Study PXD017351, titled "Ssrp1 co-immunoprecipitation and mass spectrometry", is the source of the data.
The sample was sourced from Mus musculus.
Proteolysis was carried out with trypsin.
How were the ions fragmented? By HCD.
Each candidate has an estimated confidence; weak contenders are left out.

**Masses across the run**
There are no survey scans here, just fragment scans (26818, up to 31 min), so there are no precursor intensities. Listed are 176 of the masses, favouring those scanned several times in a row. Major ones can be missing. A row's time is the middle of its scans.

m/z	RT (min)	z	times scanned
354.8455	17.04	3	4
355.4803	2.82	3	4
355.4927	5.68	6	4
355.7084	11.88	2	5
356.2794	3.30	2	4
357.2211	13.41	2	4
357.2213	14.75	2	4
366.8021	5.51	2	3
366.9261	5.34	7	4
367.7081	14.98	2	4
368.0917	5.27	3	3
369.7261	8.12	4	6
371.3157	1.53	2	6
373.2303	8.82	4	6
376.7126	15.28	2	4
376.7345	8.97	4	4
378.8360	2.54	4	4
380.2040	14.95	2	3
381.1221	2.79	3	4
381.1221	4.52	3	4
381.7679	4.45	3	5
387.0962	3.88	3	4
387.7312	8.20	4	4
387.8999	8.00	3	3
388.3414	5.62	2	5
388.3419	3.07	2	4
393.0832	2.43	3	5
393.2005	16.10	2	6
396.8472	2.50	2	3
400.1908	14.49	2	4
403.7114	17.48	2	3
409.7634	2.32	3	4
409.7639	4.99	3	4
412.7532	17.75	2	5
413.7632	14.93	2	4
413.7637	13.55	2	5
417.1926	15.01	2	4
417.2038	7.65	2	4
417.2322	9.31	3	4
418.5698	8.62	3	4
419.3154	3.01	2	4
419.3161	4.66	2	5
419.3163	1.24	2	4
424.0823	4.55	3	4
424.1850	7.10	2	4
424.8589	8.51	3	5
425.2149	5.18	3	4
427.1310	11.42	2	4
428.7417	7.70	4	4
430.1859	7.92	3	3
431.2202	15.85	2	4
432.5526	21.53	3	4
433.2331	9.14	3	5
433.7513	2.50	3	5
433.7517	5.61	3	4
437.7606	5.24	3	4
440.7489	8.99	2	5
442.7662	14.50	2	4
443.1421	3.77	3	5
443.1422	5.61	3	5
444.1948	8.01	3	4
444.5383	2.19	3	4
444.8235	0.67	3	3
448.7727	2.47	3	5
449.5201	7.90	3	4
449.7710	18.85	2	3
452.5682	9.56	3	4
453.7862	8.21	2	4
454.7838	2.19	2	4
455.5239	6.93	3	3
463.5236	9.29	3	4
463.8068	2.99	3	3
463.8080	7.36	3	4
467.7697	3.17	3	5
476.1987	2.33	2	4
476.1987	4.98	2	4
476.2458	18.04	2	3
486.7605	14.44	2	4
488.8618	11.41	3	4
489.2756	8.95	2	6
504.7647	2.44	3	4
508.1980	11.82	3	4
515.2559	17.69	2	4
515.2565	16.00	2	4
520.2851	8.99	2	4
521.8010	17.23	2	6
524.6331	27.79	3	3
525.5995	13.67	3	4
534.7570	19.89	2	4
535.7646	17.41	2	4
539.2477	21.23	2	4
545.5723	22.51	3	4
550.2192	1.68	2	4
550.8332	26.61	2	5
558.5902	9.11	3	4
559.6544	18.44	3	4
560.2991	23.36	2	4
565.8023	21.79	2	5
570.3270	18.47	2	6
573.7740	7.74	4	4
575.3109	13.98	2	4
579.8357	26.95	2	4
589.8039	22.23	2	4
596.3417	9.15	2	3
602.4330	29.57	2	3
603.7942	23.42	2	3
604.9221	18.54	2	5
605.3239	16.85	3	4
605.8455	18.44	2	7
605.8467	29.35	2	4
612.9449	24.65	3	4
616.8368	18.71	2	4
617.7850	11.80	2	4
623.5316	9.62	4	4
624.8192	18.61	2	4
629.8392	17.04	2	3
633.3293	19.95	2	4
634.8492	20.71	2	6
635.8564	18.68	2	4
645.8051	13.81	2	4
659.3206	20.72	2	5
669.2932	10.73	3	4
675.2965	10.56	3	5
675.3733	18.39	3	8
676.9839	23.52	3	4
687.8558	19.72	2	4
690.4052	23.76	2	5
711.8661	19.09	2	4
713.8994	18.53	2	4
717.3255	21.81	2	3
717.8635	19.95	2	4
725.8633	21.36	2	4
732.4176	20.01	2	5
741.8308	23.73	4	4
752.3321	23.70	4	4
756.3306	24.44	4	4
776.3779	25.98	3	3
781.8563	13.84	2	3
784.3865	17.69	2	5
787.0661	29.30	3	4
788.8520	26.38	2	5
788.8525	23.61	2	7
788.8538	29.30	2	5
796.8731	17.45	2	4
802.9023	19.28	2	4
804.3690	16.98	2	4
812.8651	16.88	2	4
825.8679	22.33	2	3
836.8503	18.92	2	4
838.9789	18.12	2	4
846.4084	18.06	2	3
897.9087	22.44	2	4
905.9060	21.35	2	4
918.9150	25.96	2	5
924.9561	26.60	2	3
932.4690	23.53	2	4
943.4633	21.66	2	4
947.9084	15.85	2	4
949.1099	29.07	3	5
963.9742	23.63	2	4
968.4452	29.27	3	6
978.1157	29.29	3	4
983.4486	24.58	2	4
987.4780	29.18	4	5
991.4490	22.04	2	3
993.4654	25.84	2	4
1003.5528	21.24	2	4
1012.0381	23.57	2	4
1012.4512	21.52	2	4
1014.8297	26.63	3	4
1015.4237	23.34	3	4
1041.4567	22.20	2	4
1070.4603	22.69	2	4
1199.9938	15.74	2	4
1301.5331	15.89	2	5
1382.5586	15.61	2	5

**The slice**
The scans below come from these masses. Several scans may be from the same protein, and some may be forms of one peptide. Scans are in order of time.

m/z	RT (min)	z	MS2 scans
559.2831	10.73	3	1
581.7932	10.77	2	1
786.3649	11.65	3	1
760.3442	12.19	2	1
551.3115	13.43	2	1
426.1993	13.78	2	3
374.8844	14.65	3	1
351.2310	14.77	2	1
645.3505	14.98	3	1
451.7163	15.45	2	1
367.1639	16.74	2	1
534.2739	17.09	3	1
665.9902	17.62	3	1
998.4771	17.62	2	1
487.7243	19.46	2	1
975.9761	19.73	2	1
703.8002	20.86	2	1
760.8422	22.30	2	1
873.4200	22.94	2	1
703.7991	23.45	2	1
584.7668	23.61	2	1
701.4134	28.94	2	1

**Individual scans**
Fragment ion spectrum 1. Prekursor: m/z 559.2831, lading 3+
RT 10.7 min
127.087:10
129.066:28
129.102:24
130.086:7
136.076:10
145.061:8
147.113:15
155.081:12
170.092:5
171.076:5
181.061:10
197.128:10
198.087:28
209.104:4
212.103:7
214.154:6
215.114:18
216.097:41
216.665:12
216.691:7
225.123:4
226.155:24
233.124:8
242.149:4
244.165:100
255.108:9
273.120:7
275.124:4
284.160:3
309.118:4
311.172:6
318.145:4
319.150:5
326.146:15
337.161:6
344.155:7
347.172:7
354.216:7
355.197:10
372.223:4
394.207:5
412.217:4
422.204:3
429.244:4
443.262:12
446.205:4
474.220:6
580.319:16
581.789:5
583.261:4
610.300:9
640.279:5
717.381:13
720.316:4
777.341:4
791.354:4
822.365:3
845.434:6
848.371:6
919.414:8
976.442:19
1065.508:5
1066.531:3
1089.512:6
Ion assignments:
| m/z | ion |
|---|---|
| 147.113 | y(1) +K |
| 244.165 | y(2) +P |
| 372.223 | y(3) +Q |
| 443.262 | y(4) +A |
| 580.319 | y(5) +H |
| 717.381 | y(6) +H |
| 845.434 | y(7) +Q |
| 581.789 | y(10)++ +PGY |
| 610.300 | y(11)++ +G |
| 129.066 | b(2) +AG |
| 216.097 | b(3) +S |
| 344.155 | b(4) +Q |
| 129.102 | y(1)-H2O |
| 130.086 | y(1)-NH3 |
| 226.155 | y(2)-H2O |
| 355.197 | y(3)-NH3 |
| 198.087 | b(3)-H2O |
| 326.146 | b(4)-H2O |
| 127.087 | int(GP-CO) |
| 145.061 | int(GS) |
| 155.081 | int(GP) |
| 209.104 | int(HA) |
| 212.103 | int(GPG) |
| 214.154 | int(QL-CO) |
| 242.149 | int(QL) |
| 255.108 | int(GSQ-H2O) |
| 273.120 | int(GSQ) |
| 275.124 | int(HH) |
| 318.145 | int(PGY) |
| 337.161 | int(HAQ) |
| 446.205 | int(PGYQ) |
| 474.220 | int(QHHA) |
| 583.261 | int(PGYQH) |
| 720.316 | int(PGYQHH) |
| 136.076 | immonium Y |
Proposed peptide: AGSQLGPGYQHHAQPK (prob. 0.99)

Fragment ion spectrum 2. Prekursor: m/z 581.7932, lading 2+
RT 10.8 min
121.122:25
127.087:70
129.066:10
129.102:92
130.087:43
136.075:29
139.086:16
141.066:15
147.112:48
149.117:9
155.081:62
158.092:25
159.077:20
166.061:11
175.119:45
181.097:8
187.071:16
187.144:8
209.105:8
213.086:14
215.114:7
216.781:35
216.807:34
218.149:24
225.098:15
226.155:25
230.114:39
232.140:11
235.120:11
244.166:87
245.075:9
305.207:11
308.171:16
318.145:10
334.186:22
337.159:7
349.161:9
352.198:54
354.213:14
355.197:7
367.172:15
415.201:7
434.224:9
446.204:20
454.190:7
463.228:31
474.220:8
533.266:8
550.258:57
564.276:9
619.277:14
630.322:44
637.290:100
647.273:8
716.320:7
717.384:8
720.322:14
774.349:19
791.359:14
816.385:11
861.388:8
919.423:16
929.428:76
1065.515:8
Relative to scan 1, the neutral mass is about 513.26 Da lighter. Shared peaks include scan 1's y(1), y(2) and y(6).
Ion assignments:
| m/z | ion |
|---|---|
| 147.112 | y(1) +K |
| 244.166 | y(2) +P |
| 717.384 | y(6) |
| 1065.515 | y(9) +GYQ |
| 533.266 | y(9)++ |
| 155.081 | b(2) +PG |
| 318.145 | b(3) +Y |
| 446.204 | b(4) +Q |
| 720.322 | b(6) +HH |
| 791.359 | b(7) +A |
| 919.423 | b(8) +Q |
| 129.102 | y(1)-H2O |
| 130.087 | y(1)-NH3 |
| 226.155 | y(2)-H2O |
| 354.213 | y(3)-H2O |
| 355.197 | y(3)-NH3 |
| 127.087 | a(2) |
| 337.159 | int(HAQ) |
| 474.220 | int(QHHA) |
| 136.075 | immonium Y |
Proposed peptide: PGYQHHAQPK (prob. 0.99)

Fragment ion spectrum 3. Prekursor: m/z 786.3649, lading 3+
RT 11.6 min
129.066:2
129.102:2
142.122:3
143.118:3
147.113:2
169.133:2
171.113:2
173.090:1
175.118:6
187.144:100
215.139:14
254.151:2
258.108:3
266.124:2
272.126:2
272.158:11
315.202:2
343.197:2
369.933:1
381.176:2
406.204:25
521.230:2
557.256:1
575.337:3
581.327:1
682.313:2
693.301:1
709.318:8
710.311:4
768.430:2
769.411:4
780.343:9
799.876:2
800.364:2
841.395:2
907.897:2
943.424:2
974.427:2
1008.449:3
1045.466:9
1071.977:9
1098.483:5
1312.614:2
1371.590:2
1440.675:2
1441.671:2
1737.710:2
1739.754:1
Ion assignments:
| m/z | ion |
|---|---|
| 175.118 | y(1) +R |
| 406.204 | y(4) +SGS |
| 521.230 | y(5) +D |
| 709.318 | y(7) +ST |
| 780.343 | y(8) +A |
| 974.427 | y(10) +GH |
| 1045.466 | y(11) +A |
| 1371.590 | y(14) +PND |
| 799.876 | y(16)++ +AR |
| 907.897 | y(18)++ +SE |
| 943.424 | y(19)++ +A |
| 1071.977 | y(22)++ +GAE |
| 215.139 | b(2) +TI |
| 272.158 | b(3) +G |
| 343.197 | b(4) +A |
| 1312.614 | b(13) |
| 1440.675 | b(15) +AG |
| 254.151 | b(3)-H2O |
| 187.144 | a(2) |
| 315.202 | a(4) |
| 129.066 | int(GA) |
| 143.118 | int(IG-CO) |
| 171.113 | int(IG) |
| 258.108 | int(GAE) |
| 266.124 | int(AGH) |
| 272.126 | int(AEA) |
| 1441.671 | b(15) 13C |
Proposed peptide: TIGAEASEARPNDAGHASTDSGSR (prob. 0.99)

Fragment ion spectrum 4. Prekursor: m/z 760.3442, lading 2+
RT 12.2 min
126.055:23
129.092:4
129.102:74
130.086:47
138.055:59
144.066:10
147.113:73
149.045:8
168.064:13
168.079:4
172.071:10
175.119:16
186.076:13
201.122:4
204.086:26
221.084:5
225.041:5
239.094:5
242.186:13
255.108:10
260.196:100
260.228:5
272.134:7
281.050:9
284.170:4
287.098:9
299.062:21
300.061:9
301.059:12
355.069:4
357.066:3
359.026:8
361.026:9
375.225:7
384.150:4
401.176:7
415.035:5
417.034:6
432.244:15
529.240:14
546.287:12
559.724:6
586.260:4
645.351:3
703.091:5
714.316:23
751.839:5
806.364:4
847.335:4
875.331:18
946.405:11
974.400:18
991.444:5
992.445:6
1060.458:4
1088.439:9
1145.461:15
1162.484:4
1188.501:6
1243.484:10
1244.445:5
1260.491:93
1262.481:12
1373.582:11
Ion assignments:
| m/z | ion |
|---|---|
| 147.113 | y(1) +K |
| 260.196 | y(2) +L |
| 375.225 | y(3) +D |
| 432.244 | y(4) +G |
| 546.287 | y(5) +N |
| 645.351 | y(6) +V |
| 806.364 | y(7) +C[+58.0055] |
| 991.444 | y(9) +GQ |
| 272.134 | b(2) +DR |
| 401.176 | b(3) +E |
| 529.240 | b(4) +Q |
| 586.260 | b(5) +G |
| 714.316 | b(6) +Q |
| 875.331 | b(7) +C[+58.0055] |
| 974.400 | b(8) +V |
| 1088.439 | b(9) +N |
| 1145.461 | b(10) +G |
| 1260.491 | b(11) +D |
| 1373.582 | b(12) +L |
| 129.102 | y(1)-H2O |
| 130.086 | y(1)-NH3 |
| 242.186 | y(2)-H2O |
| 255.108 | b(2)-NH3 |
| 384.150 | b(3)-NH3 |
| 1243.484 | b(11)-NH3 |
| 847.335 | a(7) |
| 946.405 | a(8) |
| 751.839 | prec-NH3++ |
| 172.071 | int(NG) |
| 287.098 | int(NGD) |
| 992.445 | y(9) 13C |
Proposed peptide: DREQGQC[+58.0055]VNGDLK (prob. 0.90)

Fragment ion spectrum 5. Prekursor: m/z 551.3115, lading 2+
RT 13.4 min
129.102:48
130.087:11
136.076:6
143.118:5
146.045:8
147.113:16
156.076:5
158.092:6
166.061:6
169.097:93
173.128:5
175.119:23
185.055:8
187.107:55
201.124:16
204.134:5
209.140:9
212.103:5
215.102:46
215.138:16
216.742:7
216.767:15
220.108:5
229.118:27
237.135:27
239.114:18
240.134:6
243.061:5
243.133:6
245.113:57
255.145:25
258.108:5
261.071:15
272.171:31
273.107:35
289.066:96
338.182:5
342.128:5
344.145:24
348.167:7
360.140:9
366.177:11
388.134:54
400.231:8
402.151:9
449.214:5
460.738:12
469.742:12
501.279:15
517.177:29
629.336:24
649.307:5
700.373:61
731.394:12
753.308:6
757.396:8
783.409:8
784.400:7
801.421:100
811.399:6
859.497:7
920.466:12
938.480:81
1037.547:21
Ion assignments:
| m/z | ion |
|---|---|
| 147.113 | y(1) +K |
| 731.394 | y(6) |
| 859.497 | y(7) +K |
| 243.133 | b(2) +LE |
| 129.102 | y(1)-H2O |
| 130.087 | y(1)-NH3 |
| 938.480 | b(8)-NH3 |
| 469.742 | b(8)-NH3++ |
| 215.138 | a(2) |
Proposed peptide: LEKDVEQLK (prob. 0.90)

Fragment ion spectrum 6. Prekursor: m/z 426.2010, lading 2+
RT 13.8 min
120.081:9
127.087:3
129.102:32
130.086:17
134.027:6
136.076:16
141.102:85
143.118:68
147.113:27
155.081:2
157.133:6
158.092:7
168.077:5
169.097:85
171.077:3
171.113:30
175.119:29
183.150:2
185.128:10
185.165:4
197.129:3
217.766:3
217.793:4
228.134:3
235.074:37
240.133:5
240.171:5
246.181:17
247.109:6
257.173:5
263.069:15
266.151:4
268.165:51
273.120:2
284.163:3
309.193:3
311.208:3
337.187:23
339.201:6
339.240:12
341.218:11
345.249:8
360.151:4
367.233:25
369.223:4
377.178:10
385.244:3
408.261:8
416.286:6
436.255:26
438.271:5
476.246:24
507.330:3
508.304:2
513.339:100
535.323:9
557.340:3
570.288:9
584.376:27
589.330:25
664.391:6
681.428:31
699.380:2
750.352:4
Ion assignments:
| m/z | ion |
|---|---|
| 175.119 | y(1) +R |
| 377.178 | y(3) +SD |
| 476.246 | y(4) +V |
| 589.330 | y(5) +I |
| 750.352 | y(6) +C[+58.0055] |
| 263.069 | b(2) +TC[+58.0055] |
| 158.092 | y(1)-NH3 |
| 273.120 | y(2)-NH3 |
| 360.151 | y(3)-NH3 |
| 235.074 | a(2) |
Proposed peptide: TC[+58.0055]IVSDR (prob. 0.90)
Further peaks fit a co-eluting peptide: VAPAPAVVK (2+, m/z 426.27): y(1) 147.113, b(2) 171.113, y(2) 246.181, b(3) 268.165, b(4) 339.201, y(3) 345.249, y(4) 416.286, b(5) 436.255, y(5) 513.339, y(6) 584.376, y(7) 681.428

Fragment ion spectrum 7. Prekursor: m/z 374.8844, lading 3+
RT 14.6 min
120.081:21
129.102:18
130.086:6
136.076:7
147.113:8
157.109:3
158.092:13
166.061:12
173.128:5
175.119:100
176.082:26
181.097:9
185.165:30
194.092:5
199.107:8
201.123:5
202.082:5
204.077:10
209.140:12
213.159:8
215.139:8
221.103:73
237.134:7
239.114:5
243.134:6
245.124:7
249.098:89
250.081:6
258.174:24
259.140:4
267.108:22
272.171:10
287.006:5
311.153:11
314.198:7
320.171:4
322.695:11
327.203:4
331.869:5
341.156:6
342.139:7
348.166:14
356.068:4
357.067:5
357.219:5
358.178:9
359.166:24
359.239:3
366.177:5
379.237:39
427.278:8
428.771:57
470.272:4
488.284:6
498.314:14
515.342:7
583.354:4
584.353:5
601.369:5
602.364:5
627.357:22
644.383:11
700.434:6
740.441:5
Ion assignments:
| m/z | ion |
|---|---|
| 175.119 | y(1) +R |
| 515.342 | y(4) +ALR |
| 258.174 | y(4)++ |
| 644.383 | y(5) +E |
| 322.695 | y(5)++ |
| 379.237 | y(6)++ +I |
| 428.771 | y(7)++ +V |
| 331.869 | y(8)+++ +H |
| 267.108 | b(2) +EH |
| 366.177 | b(3) +V |
| 157.109 | y(1)-H2O |
| 158.092 | y(1)-NH3 |
| 427.278 | y(3)-NH3 |
| 498.314 | y(4)-NH3 |
| 627.357 | y(5)-NH3 |
| 740.441 | y(6)-NH3 |
| 249.098 | b(2)-H2O |
| 348.166 | b(3)-H2O |
| 239.114 | a(2) |
| 185.165 | int(VI-CO) |
| 209.140 | int(HV-CO) |
| 213.159 | int(VI) |
| 215.139 | int(IE-CO) |
| 237.134 | int(HV) |
| 243.134 | int(IE) |
| 470.272 | int(EALR) |
Proposed peptide: EHVIEALRR (prob. 0.99)

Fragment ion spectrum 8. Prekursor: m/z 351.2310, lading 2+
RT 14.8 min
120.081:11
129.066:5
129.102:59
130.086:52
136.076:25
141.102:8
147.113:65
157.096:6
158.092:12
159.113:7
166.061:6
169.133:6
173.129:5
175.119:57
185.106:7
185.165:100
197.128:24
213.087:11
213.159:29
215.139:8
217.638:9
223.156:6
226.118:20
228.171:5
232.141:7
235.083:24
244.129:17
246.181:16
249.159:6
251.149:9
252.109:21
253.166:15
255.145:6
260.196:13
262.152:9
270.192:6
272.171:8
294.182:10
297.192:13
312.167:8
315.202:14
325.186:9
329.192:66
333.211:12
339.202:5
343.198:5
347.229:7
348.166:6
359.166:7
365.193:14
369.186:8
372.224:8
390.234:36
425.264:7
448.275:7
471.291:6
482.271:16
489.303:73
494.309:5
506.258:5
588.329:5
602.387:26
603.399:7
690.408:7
Ion assignments:
| m/z | ion |
|---|---|
| 147.113 | y(1) +K |
| 246.181 | y(2) +V |
| 333.211 | y(3) +S |
| 390.234 | y(4) +G |
| 489.303 | y(5) +V |
| 602.387 | y(6) +L |
| 213.159 | b(2) +VL |
| 129.102 | y(1)-H2O |
| 130.086 | y(1)-NH3 |
| 228.171 | y(2)-H2O |
| 315.202 | y(3)-H2O |
| 372.224 | y(4)-H2O |
| 471.291 | y(5)-H2O |
| 185.165 | a(2) |
| 226.118 | int(VGS-H2O) |
| 244.129 | int(VGS) |
| 343.198 | int(VGSV) |
Proposed peptide: VLVGSVK (prob. 0.99)

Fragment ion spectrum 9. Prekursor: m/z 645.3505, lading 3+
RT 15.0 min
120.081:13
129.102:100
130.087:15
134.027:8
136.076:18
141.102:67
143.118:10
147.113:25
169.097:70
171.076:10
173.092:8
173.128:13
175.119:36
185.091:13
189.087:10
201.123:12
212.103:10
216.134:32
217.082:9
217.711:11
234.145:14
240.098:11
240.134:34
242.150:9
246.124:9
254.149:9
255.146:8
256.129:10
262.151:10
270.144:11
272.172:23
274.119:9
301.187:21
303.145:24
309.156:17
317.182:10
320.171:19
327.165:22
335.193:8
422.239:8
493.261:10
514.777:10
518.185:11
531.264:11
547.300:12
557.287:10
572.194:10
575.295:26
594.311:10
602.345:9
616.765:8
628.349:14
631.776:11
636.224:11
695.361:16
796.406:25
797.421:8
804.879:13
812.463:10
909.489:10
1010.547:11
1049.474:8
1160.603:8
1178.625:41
Ion assignments: -
Proposed peptide: unassigned

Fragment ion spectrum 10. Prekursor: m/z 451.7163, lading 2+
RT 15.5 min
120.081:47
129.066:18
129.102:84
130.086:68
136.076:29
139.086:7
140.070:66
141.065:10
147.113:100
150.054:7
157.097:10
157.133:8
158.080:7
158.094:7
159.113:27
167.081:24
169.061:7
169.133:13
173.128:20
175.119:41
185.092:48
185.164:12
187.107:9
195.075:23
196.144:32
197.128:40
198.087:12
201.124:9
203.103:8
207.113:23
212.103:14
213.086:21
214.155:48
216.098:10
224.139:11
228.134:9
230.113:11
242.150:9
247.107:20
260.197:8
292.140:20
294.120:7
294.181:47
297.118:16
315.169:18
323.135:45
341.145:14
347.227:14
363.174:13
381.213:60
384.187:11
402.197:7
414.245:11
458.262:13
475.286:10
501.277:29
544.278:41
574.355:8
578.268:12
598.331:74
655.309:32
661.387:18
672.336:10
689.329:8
Ion assignments:
| m/z | ion |
|---|---|
| 147.113 | y(1) +K |
| 294.181 | y(2) +F |
| 381.213 | y(3) +S |
| 544.278 | y(4) +Y |
| 672.336 | y(5) +Q |
| 129.102 | y(1)-H2O |
| 130.086 | y(1)-NH3 |
| 655.309 | y(5)-NH3 |
| 213.086 | b(2)-H2O |
| 341.145 | b(3)-H2O |
| 203.103 | a(2) |
| 120.081 | immonium F |
| 136.076 | immonium Y |
Proposed peptide: ETQYSFK (prob. 0.95)

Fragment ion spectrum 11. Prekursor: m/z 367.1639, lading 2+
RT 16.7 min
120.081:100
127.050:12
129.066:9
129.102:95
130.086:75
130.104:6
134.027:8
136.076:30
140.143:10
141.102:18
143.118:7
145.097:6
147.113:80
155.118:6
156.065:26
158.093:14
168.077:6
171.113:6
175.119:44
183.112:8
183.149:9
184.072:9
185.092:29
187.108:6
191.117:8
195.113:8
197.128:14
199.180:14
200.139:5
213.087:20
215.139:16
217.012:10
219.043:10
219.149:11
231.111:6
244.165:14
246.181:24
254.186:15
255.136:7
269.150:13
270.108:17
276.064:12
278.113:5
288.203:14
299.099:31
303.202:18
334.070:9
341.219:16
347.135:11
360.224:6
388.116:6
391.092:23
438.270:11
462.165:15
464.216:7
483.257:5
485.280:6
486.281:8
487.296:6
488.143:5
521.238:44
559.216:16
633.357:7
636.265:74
Ion assignments:
| m/z | ion |
|---|---|
| 147.113 | y(1) +K |
| 246.181 | y(2) +V |
| 303.202 | y(3) +G |
| 464.216 | y(4) +C[+58.0055] |
| 521.238 | y(5) +G |
| 636.265 | y(6) +D |
| 213.087 | b(2) +PD |
| 270.108 | b(3) +G |
| 488.143 | b(5) +C[+58.0055]G |
| 129.102 | y(1)-H2O |
| 130.086 | y(1)-NH3 |
| 185.092 | a(2) |
| 276.064 | int(GC[+58.0055]G) |
| 334.070 | int(DGC[+58.0055]) |
| 391.092 | int(DGC[+58.0055]G) |
| 130.104 | y(1)-H2O 13C |
Proposed peptide: PDGC[+58.0055]GVK (prob. 0.90)

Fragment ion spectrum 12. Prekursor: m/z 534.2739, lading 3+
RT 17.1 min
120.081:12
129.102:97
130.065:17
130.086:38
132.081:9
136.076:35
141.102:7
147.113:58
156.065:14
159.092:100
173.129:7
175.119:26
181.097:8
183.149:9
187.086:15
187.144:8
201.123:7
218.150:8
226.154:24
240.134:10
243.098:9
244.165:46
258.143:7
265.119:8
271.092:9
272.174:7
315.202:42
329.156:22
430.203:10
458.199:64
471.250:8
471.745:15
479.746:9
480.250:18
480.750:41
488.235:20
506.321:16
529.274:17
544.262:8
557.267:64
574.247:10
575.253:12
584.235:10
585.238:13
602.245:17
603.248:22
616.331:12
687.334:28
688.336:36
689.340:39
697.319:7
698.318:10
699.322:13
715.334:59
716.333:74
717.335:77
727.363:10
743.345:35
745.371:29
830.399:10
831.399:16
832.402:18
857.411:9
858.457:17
Ion assignments:
| m/z | ion |
|---|---|
| 147.113 | y(1) +K |
| 218.150 | y(2) +A |
| 315.202 | y(3) +P |
| 616.331 | y(5) +K(cm)D |
| 745.371 | y(6) +E |
| 858.457 | y(7) +I |
| 329.156 | b(3) +RGD |
| 458.199 | b(4) +E |
| 557.267 | b(5) +V |
| 743.345 | b(6) +W |
| 129.102 | y(1)-H2O |
| 130.086 | y(1)-NH3 |
| 201.123 | y(2)-NH3 |
| 727.363 | y(6)-H2O |
| 430.203 | a(4) |
| 529.274 | a(5) |
| 544.262 | int(IEK(cm)D) |
| 159.092 | immonium W |
Proposed peptide: RGDEVWIEK(cm)DPAK (prob. 0.50)

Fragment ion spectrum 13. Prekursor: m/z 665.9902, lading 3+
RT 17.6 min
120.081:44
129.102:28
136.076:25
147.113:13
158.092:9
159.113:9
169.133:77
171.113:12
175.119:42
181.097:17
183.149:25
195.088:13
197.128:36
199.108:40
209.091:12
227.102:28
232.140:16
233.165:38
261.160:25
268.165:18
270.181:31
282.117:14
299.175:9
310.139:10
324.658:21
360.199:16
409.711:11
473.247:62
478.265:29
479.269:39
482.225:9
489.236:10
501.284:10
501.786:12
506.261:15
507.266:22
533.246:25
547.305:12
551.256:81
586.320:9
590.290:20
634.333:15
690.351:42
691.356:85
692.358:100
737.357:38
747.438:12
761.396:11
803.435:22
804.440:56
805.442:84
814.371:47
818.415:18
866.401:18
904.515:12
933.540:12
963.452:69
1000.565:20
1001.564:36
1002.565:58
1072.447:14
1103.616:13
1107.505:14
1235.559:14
Ion assignments:
| m/z | ion |
|---|---|
| 175.119 | y(1) +R |
| 232.140 | y(2) +G |
| 360.199 | y(3) +Q |
| 489.236 | y(4) +E |
| 590.290 | y(5) +T |
| 737.357 | y(6) +F |
| 866.401 | y(7) +E |
| 963.452 | y(8) +P |
| 482.225 | y(8)++ |
| 1107.505 | y(10) +GS |
| 1235.559 | y(12) +GA |
| 195.088 | b(2) +HG |
| 282.117 | b(3) +S |
| 551.256 | b(6) +PTA |
| 324.658 | b(7)++ +P |
| 761.396 | b(8) +I |
| 818.415 | b(9) +G |
| 409.711 | b(9)++ |
| 158.092 | y(1)-NH3 |
| 533.246 | b(6)-H2O |
| 268.165 | int(PIG) |
| 120.081 | immonium F |
Proposed peptide: HGSPTAPIGAGSPEFTEQGR (prob. 0.99)

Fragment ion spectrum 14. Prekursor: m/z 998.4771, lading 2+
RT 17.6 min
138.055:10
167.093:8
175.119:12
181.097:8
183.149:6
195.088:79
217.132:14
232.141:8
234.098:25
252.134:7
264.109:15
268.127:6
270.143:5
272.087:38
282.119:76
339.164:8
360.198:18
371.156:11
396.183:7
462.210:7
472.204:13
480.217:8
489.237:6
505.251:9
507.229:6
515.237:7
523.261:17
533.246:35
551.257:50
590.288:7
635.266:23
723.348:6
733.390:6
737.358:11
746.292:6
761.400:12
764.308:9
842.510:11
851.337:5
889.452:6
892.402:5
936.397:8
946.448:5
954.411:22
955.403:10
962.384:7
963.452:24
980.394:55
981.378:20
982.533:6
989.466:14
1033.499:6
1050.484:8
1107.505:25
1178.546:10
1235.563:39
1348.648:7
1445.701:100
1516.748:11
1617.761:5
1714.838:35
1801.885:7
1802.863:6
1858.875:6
Same neutral mass as scan 13, in a different charge state and at about the same time. The peaks in common include scan 13's y(2), y(3), y(4), y(5), y(6), y(8), y(10) and y(12).
Ion assignments:
| m/z | ion |
|---|---|
| 175.119 | y(1) +R |
| 232.141 | y(2) +G |
| 360.198 | y(3) +Q |
| 489.237 | y(4) +E |
| 590.288 | y(5) +T |
| 737.358 | y(6) +F |
| 963.452 | y(8) +PE |
| 1050.484 | y(9) +S |
| 1107.505 | y(10) +G |
| 1178.546 | y(11) +A |
| 1235.563 | y(12) +G |
| 1348.648 | y(13) +I |
| 1445.701 | y(14) +P |
| 723.348 | y(14)++ |
| 1516.748 | y(15) +A |
| 1714.838 | y(17) +PT |
| 1801.885 | y(18) +S |
| 1858.875 | y(19) +G |
| 195.088 | b(2) +HG |
| 282.119 | b(3) +S |
| 480.217 | b(5) +PT |
| 551.257 | b(6) +A |
| 761.400 | b(8) +PI |
| 889.452 | b(10) +GA |
| 1033.499 | b(12) +GS |
| 264.109 | b(3)-H2O |
| 462.210 | b(5)-H2O |
| 533.246 | b(6)-H2O |
| 167.093 | a(2) |
| 523.261 | a(6) |
| 989.466 | prec-H2O++ |
| 252.134 | int(PTA-H2O) |
| 270.143 | int(PTA) |
| 371.156 | int(GSPE) |
Proposed peptide: HGSPTAPIGAGSPEFTEQGR (prob. 0.99)

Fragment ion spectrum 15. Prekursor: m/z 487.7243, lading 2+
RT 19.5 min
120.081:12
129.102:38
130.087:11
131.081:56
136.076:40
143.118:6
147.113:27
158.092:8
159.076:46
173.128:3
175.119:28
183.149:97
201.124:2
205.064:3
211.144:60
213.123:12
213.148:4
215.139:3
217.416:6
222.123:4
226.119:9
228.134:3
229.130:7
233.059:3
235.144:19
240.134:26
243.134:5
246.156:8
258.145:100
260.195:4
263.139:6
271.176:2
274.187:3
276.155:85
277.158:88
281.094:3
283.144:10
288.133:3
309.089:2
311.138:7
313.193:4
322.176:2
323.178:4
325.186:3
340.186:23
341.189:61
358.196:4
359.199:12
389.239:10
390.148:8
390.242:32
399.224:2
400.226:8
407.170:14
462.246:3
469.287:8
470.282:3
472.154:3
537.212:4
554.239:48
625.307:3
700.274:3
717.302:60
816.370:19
Ion assignments:
| m/z | ion |
|---|---|
| 175.119 | y(1) +R |
| 246.156 | y(2) +A |
| 407.170 | y(3) +C[+58.0055] |
| 554.239 | y(4) +F |
| 717.302 | y(5) +Y |
| 816.370 | y(6) +V |
| 159.076 | b(2) +SA |
| 258.145 | b(3) +V |
| 158.092 | y(1)-NH3 |
| 229.130 | y(2)-NH3 |
| 390.148 | y(3)-NH3 |
| 537.212 | y(4)-NH3 |
| 700.274 | y(5)-NH3 |
| 240.134 | b(3)-H2O |
| 131.081 | a(2) |
| 205.064 | int(C[+58.0055]A-CO) |
| 233.059 | int(C[+58.0055]A) |
| 235.144 | int(VY-CO) |
| 263.139 | int(VY) |
| 281.094 | int(FC[+58.0055]-CO) |
| 283.144 | int(YF-CO) |
| 309.089 | int(FC[+58.0055]) |
| 311.138 | int(YF) |
| 472.154 | int(YFC[+58.0055]) |
| 120.081 | immonium F |
| 136.076 | immonium Y |
Proposed peptide: SAVYFC[+58.0055]AR (prob. 0.90)

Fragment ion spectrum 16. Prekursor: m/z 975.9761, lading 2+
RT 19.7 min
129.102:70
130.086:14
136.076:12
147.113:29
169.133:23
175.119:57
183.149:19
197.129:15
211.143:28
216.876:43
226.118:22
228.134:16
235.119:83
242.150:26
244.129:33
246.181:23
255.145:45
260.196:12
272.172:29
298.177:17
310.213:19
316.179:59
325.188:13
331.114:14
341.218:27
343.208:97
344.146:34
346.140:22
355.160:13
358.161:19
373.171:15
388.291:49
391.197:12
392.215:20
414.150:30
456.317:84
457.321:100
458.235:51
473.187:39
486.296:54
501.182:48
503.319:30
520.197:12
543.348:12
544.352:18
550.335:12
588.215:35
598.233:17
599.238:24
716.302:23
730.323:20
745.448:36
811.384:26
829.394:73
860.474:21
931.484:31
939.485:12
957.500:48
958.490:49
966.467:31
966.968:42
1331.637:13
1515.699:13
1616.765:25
Ion assignments:
| m/z | ion |
|---|---|
| 175.119 | y(1) +R |
| 550.335 | y(4) +YVL |
| 1515.699 | y(13) |
| 1616.765 | y(14) +T |
| 235.119 | b(2) +HP |
| 316.179 | b(3)-H2O |
| 966.467 | prec-H2O++ |
| 136.076 | immonium Y |
| 966.968 | prec-H2O++ 13C |
Proposed peptide: HPVTGQFSSENSEYVLR with an M+1 precursor (prob. 0.85)

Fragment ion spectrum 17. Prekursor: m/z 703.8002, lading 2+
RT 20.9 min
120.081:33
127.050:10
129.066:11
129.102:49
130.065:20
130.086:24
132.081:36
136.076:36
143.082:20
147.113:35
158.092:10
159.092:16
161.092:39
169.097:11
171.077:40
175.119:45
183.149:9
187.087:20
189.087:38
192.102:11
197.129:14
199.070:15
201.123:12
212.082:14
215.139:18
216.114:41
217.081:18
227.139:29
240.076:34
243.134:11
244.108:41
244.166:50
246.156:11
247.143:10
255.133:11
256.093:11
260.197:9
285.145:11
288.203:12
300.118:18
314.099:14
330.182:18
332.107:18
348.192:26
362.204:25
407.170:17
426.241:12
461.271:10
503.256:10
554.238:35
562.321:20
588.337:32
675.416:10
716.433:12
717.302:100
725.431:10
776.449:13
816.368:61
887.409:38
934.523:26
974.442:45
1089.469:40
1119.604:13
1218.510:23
Relative to scan 15, the neutral mass is about 432.15 Da heavier. The peaks in common include scan 15's y(1), y(2), y(3), y(4), y(5) and y(6).
Ion assignments:
| m/z | ion |
|---|---|
| 175.119 | y(1) +R |
| 246.156 | y(2) +A |
| 407.170 | y(3) +C[+58.0055] |
| 554.238 | y(4) +F |
| 717.302 | y(5) +Y |
| 816.368 | y(6) +V |
| 887.409 | y(7) +A |
| 974.442 | y(8) +S |
| 1089.469 | y(9) +D |
| 1218.510 | y(10) +E |
| 189.087 | b(2) +TS |
| 158.092 | y(1)-NH3 |
| 171.077 | b(2)-H2O |
| 300.118 | b(3)-H2O |
| 161.092 | a(2) |
| 199.070 | int(SE-H2O) |
| 217.081 | int(SE) |
| 314.099 | int(SED-H2O) |
| 332.107 | int(SED) |
| 120.081 | immonium F |
| 136.076 | immonium Y |
Proposed peptide: TSEDSAVYFC[+58.0055]AR (prob. 0.90)

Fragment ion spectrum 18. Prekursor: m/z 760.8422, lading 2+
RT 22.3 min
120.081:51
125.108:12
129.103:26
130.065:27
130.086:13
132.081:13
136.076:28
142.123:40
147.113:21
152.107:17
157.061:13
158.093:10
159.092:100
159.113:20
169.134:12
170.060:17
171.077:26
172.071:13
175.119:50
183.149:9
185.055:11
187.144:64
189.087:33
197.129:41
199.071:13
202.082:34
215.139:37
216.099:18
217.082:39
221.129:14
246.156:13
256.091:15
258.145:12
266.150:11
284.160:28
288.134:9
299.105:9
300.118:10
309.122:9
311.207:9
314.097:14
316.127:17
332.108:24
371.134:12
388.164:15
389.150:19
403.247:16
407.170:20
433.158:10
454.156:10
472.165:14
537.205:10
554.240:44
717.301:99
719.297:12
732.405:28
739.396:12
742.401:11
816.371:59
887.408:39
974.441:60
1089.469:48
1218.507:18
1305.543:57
Ion assignments:
| m/z | ion |
|---|---|
| 175.119 | y(1) +R |
| 246.156 | y(2) +A |
| 407.170 | y(3) +C[+58.0055] |
| 554.240 | y(4) +F |
| 717.301 | y(5) +Y |
| 816.371 | y(6) +V |
| 887.408 | y(7) +A |
| 974.441 | y(8) +S |
| 1089.469 | y(9) +D |
| 1218.507 | y(10) +E |
| 1305.543 | y(11) +S |
| 215.139 | b(2) +LT |
| 158.093 | y(1)-NH3 |
| 197.129 | b(2)-H2O |
| 284.160 | b(3)-H2O |
| 187.144 | a(2) |
| 171.077 | int(TS-H2O) |
| 189.087 | int(TS) |
| 199.071 | int(SE-H2O) |
| 217.082 | int(SE) |
| 258.145 | int(SAV) |
| 314.097 | int(SED-H2O) |
| 332.108 | int(SED) |
| 433.158 | int(TSED) |
| 120.081 | immonium F |
| 136.076 | immonium Y |
Proposed peptide: LTSEDSAVYFC[+58.0055]AR with an M+1 precursor (prob. 0.90)

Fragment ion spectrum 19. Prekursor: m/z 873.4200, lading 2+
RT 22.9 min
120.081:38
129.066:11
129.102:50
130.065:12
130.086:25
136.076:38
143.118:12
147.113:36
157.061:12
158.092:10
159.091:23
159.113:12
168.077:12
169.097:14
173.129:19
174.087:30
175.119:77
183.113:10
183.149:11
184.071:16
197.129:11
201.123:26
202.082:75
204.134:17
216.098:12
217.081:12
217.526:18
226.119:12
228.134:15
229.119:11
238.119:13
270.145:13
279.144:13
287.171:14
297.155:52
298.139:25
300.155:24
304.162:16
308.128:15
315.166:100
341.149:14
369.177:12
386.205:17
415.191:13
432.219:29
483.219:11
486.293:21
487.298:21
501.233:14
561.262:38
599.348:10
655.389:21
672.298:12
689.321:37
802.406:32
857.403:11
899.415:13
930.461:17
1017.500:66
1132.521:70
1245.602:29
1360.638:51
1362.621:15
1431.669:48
Ion assignments:
| m/z | ion |
|---|---|
| 175.119 | y(1) +R |
| 304.162 | y(2) +E |
| 432.219 | y(3) +Q |
| 561.262 | y(4) +E |
| 689.321 | y(5) +Q |
| 802.406 | y(6) +L |
| 930.461 | y(7) +Q |
| 1017.500 | y(8) +S |
| 1132.521 | y(9) +D |
| 1245.602 | y(10) +L |
| 1360.638 | y(11) +D |
| 1431.669 | y(12) +A |
| 202.082 | b(2) +NS |
| 315.166 | b(3) +L |
| 386.205 | b(4) +A |
| 501.233 | b(5) +D |
| 158.092 | y(1)-NH3 |
| 415.191 | y(3)-NH3 |
| 672.298 | y(5)-NH3 |
| 184.071 | b(2)-H2O |
| 297.155 | b(3)-H2O |
| 298.139 | b(3)-NH3 |
| 369.177 | b(4)-NH3 |
| 483.219 | b(5)-H2O |
| 174.087 | a(2) |
| 287.171 | a(3) |
| 173.129 | int(SL-CO) |
| 183.113 | int(SL-H2O) |
| 201.123 | int(SL) |
| 216.098 | int(SQ) |
| 229.119 | int(DL) |
| 300.155 | int(LAD) |
Proposed peptide: NSLADLDSQLQEQER (prob. 0.99)

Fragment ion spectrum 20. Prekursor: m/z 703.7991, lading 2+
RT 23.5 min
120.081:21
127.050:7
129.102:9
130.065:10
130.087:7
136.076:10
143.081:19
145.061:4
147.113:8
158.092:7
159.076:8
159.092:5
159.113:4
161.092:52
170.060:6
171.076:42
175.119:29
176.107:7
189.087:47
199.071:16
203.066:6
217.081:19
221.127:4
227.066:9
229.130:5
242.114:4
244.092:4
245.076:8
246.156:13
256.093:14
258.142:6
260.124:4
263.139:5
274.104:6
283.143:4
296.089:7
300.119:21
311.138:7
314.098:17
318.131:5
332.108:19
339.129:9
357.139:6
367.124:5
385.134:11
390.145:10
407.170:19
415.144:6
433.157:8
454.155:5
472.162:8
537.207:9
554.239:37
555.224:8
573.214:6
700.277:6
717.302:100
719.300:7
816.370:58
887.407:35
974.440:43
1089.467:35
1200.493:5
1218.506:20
The same precursor as scan 17, but 3 min later. Recurring here: scan 17's y(3), y(4), y(5), y(6), y(7), y(8), y(9) and y(10).
Ion assignments:
| m/z | ion |
|---|---|
| 175.119 | y(1) +R |
| 246.156 | y(2) +A |
| 407.170 | y(3) +C[+58.0055] |
| 554.239 | y(4) +F |
| 717.302 | y(5) +Y |
| 816.370 | y(6) +V |
| 887.407 | y(7) +A |
| 974.440 | y(8) +S |
| 1089.467 | y(9) +D |
| 1218.506 | y(10) +E |
| 189.087 | b(2) +TS |
| 318.131 | b(3) +E |
| 433.157 | b(4) +D |
| 158.092 | y(1)-NH3 |
| 229.130 | y(2)-NH3 |
| 390.145 | y(3)-NH3 |
| 537.207 | y(4)-NH3 |
| 700.277 | y(5)-NH3 |
| 1200.493 | y(10)-H2O |
| 171.076 | b(2)-H2O |
| 300.119 | b(3)-H2O |
| 415.144 | b(4)-H2O |
| 573.214 | b(6)-H2O |
| 161.092 | a(2) |
| 159.076 | int(SA) |
| 199.071 | int(SE-H2O) |
| 203.066 | int(DS) |
| 217.081 | int(SE) |
| 227.066 | int(ED-H2O) |
| 245.076 | int(ED) |
| 256.093 | int(DSA-H2O) |
| 263.139 | int(VY) |
| 274.104 | int(DSA) |
| 283.143 | int(YF-CO) |
| 311.138 | int(YF) |
| 314.098 | int(SED-H2O) |
| 332.108 | int(SED) |
| 120.081 | immonium F |
| 136.076 | immonium Y |
Proposed peptide: TSEDSAVYFC[+58.0055]AR (prob. 0.90)

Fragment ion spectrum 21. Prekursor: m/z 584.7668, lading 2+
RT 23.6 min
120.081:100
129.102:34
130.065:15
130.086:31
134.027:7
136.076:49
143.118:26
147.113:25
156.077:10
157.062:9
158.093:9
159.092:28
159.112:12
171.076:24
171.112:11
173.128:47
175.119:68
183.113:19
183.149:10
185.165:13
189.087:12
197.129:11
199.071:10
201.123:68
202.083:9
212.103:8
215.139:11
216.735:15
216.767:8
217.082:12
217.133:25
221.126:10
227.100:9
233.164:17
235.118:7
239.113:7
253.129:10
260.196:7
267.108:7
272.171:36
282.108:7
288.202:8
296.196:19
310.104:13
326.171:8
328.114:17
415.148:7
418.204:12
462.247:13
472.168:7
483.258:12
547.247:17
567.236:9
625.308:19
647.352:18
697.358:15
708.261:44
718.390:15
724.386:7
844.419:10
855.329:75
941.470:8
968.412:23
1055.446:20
Ion assignments:
| m/z | ion |
|---|---|
| 175.119 | y(1) +R |
| 418.204 | y(3) +QD |
| 547.247 | y(4) +E |
| 708.261 | y(5) +C[+58.0055] |
| 855.329 | y(6) +F |
| 968.412 | y(7) +I |
| 1055.446 | y(8) +S |
| 201.123 | b(2) +LS |
| 158.093 | y(1)-NH3 |
| 183.113 | b(2)-H2O |
| 296.196 | b(3)-H2O |
| 173.128 | a(2) |
| 120.081 | immonium F |
Proposed peptide: LSIFC[+58.0055]EQDR (prob. 0.90)

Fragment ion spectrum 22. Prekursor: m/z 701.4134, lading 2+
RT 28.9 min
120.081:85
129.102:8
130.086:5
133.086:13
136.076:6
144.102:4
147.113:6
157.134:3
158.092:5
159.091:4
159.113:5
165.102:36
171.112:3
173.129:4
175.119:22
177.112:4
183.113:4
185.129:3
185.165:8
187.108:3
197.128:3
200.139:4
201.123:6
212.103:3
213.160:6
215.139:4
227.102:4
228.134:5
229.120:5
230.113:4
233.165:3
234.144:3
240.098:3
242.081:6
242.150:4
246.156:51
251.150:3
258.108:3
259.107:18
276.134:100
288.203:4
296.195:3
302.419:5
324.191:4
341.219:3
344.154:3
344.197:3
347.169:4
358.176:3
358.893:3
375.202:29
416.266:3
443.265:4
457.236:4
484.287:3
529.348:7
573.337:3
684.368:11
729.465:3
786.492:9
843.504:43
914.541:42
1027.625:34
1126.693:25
Ion assignments:
| m/z | ion |
|---|---|
| 175.119 | y(1) +R |
| 288.203 | y(2) +L |
| 416.266 | y(3) +Q |
| 529.348 | y(4) +L |
| 729.465 | y(6) +TV |
| 843.504 | y(8) +GG |
| 914.541 | y(9) +A |
| 1027.625 | y(10) +L |
| 1126.693 | y(11) +V |
| 276.134 | b(2) +FQ |
| 375.202 | b(3) +V |
| 158.092 | y(1)-NH3 |
| 259.107 | b(2)-NH3 |
| 358.176 | b(3)-NH3 |
| 157.134 | int(LA-CO) |
| 173.129 | int(TV-CO) |
| 183.113 | int(TV-H2O) |
| 185.129 | int(LA) |
| 185.165 | int(VL-CO) |
| 200.139 | int(QV-CO) |
| 201.123 | int(TV) |
| 213.160 | int(VL) |
| 228.134 | int(QV) |
| 242.150 | int(LQ) |
| 341.219 | int(QVL) |
| 120.081 | immonium F |
Proposed peptide: FQVLAGGTVLQLR (prob. 0.99)

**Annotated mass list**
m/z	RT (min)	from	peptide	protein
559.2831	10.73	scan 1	AGSQLGPGYQHHAQPK	Kif23
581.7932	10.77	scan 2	PGYQHHAQPK	Kif23
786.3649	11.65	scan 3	TIGAEASEARPNDAGHASTDSGSR	Gpr179
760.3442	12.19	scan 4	DREQGQC[+58.0055]VNGDLK	Plekha7
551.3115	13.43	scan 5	LEKDVEQLK	Plekha7
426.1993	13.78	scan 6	TC[+58.0055]IVSDR	Kif23
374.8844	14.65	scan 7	EHVIEALRR	Rpl10l (or a close relative)
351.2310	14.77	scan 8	VLVGSVK	Plekha7 (or a close relative)
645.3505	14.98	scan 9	unlabelled	-
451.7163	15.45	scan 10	ETQYSFK	Kif23
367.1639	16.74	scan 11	PDGC[+58.0055]GVK	Rpl10l (or a close relative)
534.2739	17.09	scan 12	RGDEVWIEK(cm)DPAK (uncertain)	C1qa, if the peptide is right
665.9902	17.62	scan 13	HGSPTAPIGAGSPEFTEQGR	Plekha7
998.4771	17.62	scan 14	HGSPTAPIGAGSPEFTEQGR	Plekha7
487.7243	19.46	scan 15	SAVYFC[+58.0055]AR	Igh (or a close relative)
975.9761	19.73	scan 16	HPVTGQFSSENSEYVLR with an M+1 precursor	Plekha7
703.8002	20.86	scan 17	TSEDSAVYFC[+58.0055]AR	Igh (or a close relative)
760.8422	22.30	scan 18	LTSEDSAVYFC[+58.0055]AR with an M+1 precursor	Igh (or a close relative)
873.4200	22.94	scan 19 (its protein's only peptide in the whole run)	NSLADLDSQLQEQER	Plekha7 (or a close relative) (rests on one peptide)
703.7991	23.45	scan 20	TSEDSAVYFC[+58.0055]AR	Igh (or a close relative)
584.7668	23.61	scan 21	LSIFC[+58.0055]EQDR	Plekha7
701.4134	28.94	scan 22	FQVLAGGTVLQLR	C1qa

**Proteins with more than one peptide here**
- Scans 1, 2, 6 and 10: 4 peptides of Kinesin-like protein KIF23 (Kif23, E9Q5G3). These scans cover residues 70-76, 759-765 and 934-949 of its 953 residues.
- Scans 4, 5, 8, 13, 14, 16 and 21: 6 peptides of Pleckstrin homology domain-containing family A member 7 (Plekha7, Q3UIL6). These scans cover residues 83-99, 531-550, 692-700, 778-786, 828-834 and 963-975 of its 1118 residues. 1 of the peptides could also come from a close relative.
- Scans 7 and 11: 2 peptides of Large ribosomal subunit protein uL16-like (Rpl10l, P86048). These scans cover residues 146-154 and 192-198 of its 214 residues. Each could also come from a close relative.
- Scans 15, 17, 18 and 20: 3 peptides of Igh protein (Igh, Q99LC4). These scans cover residues 105-117 of its 463 residues. Each could also come from a close relative.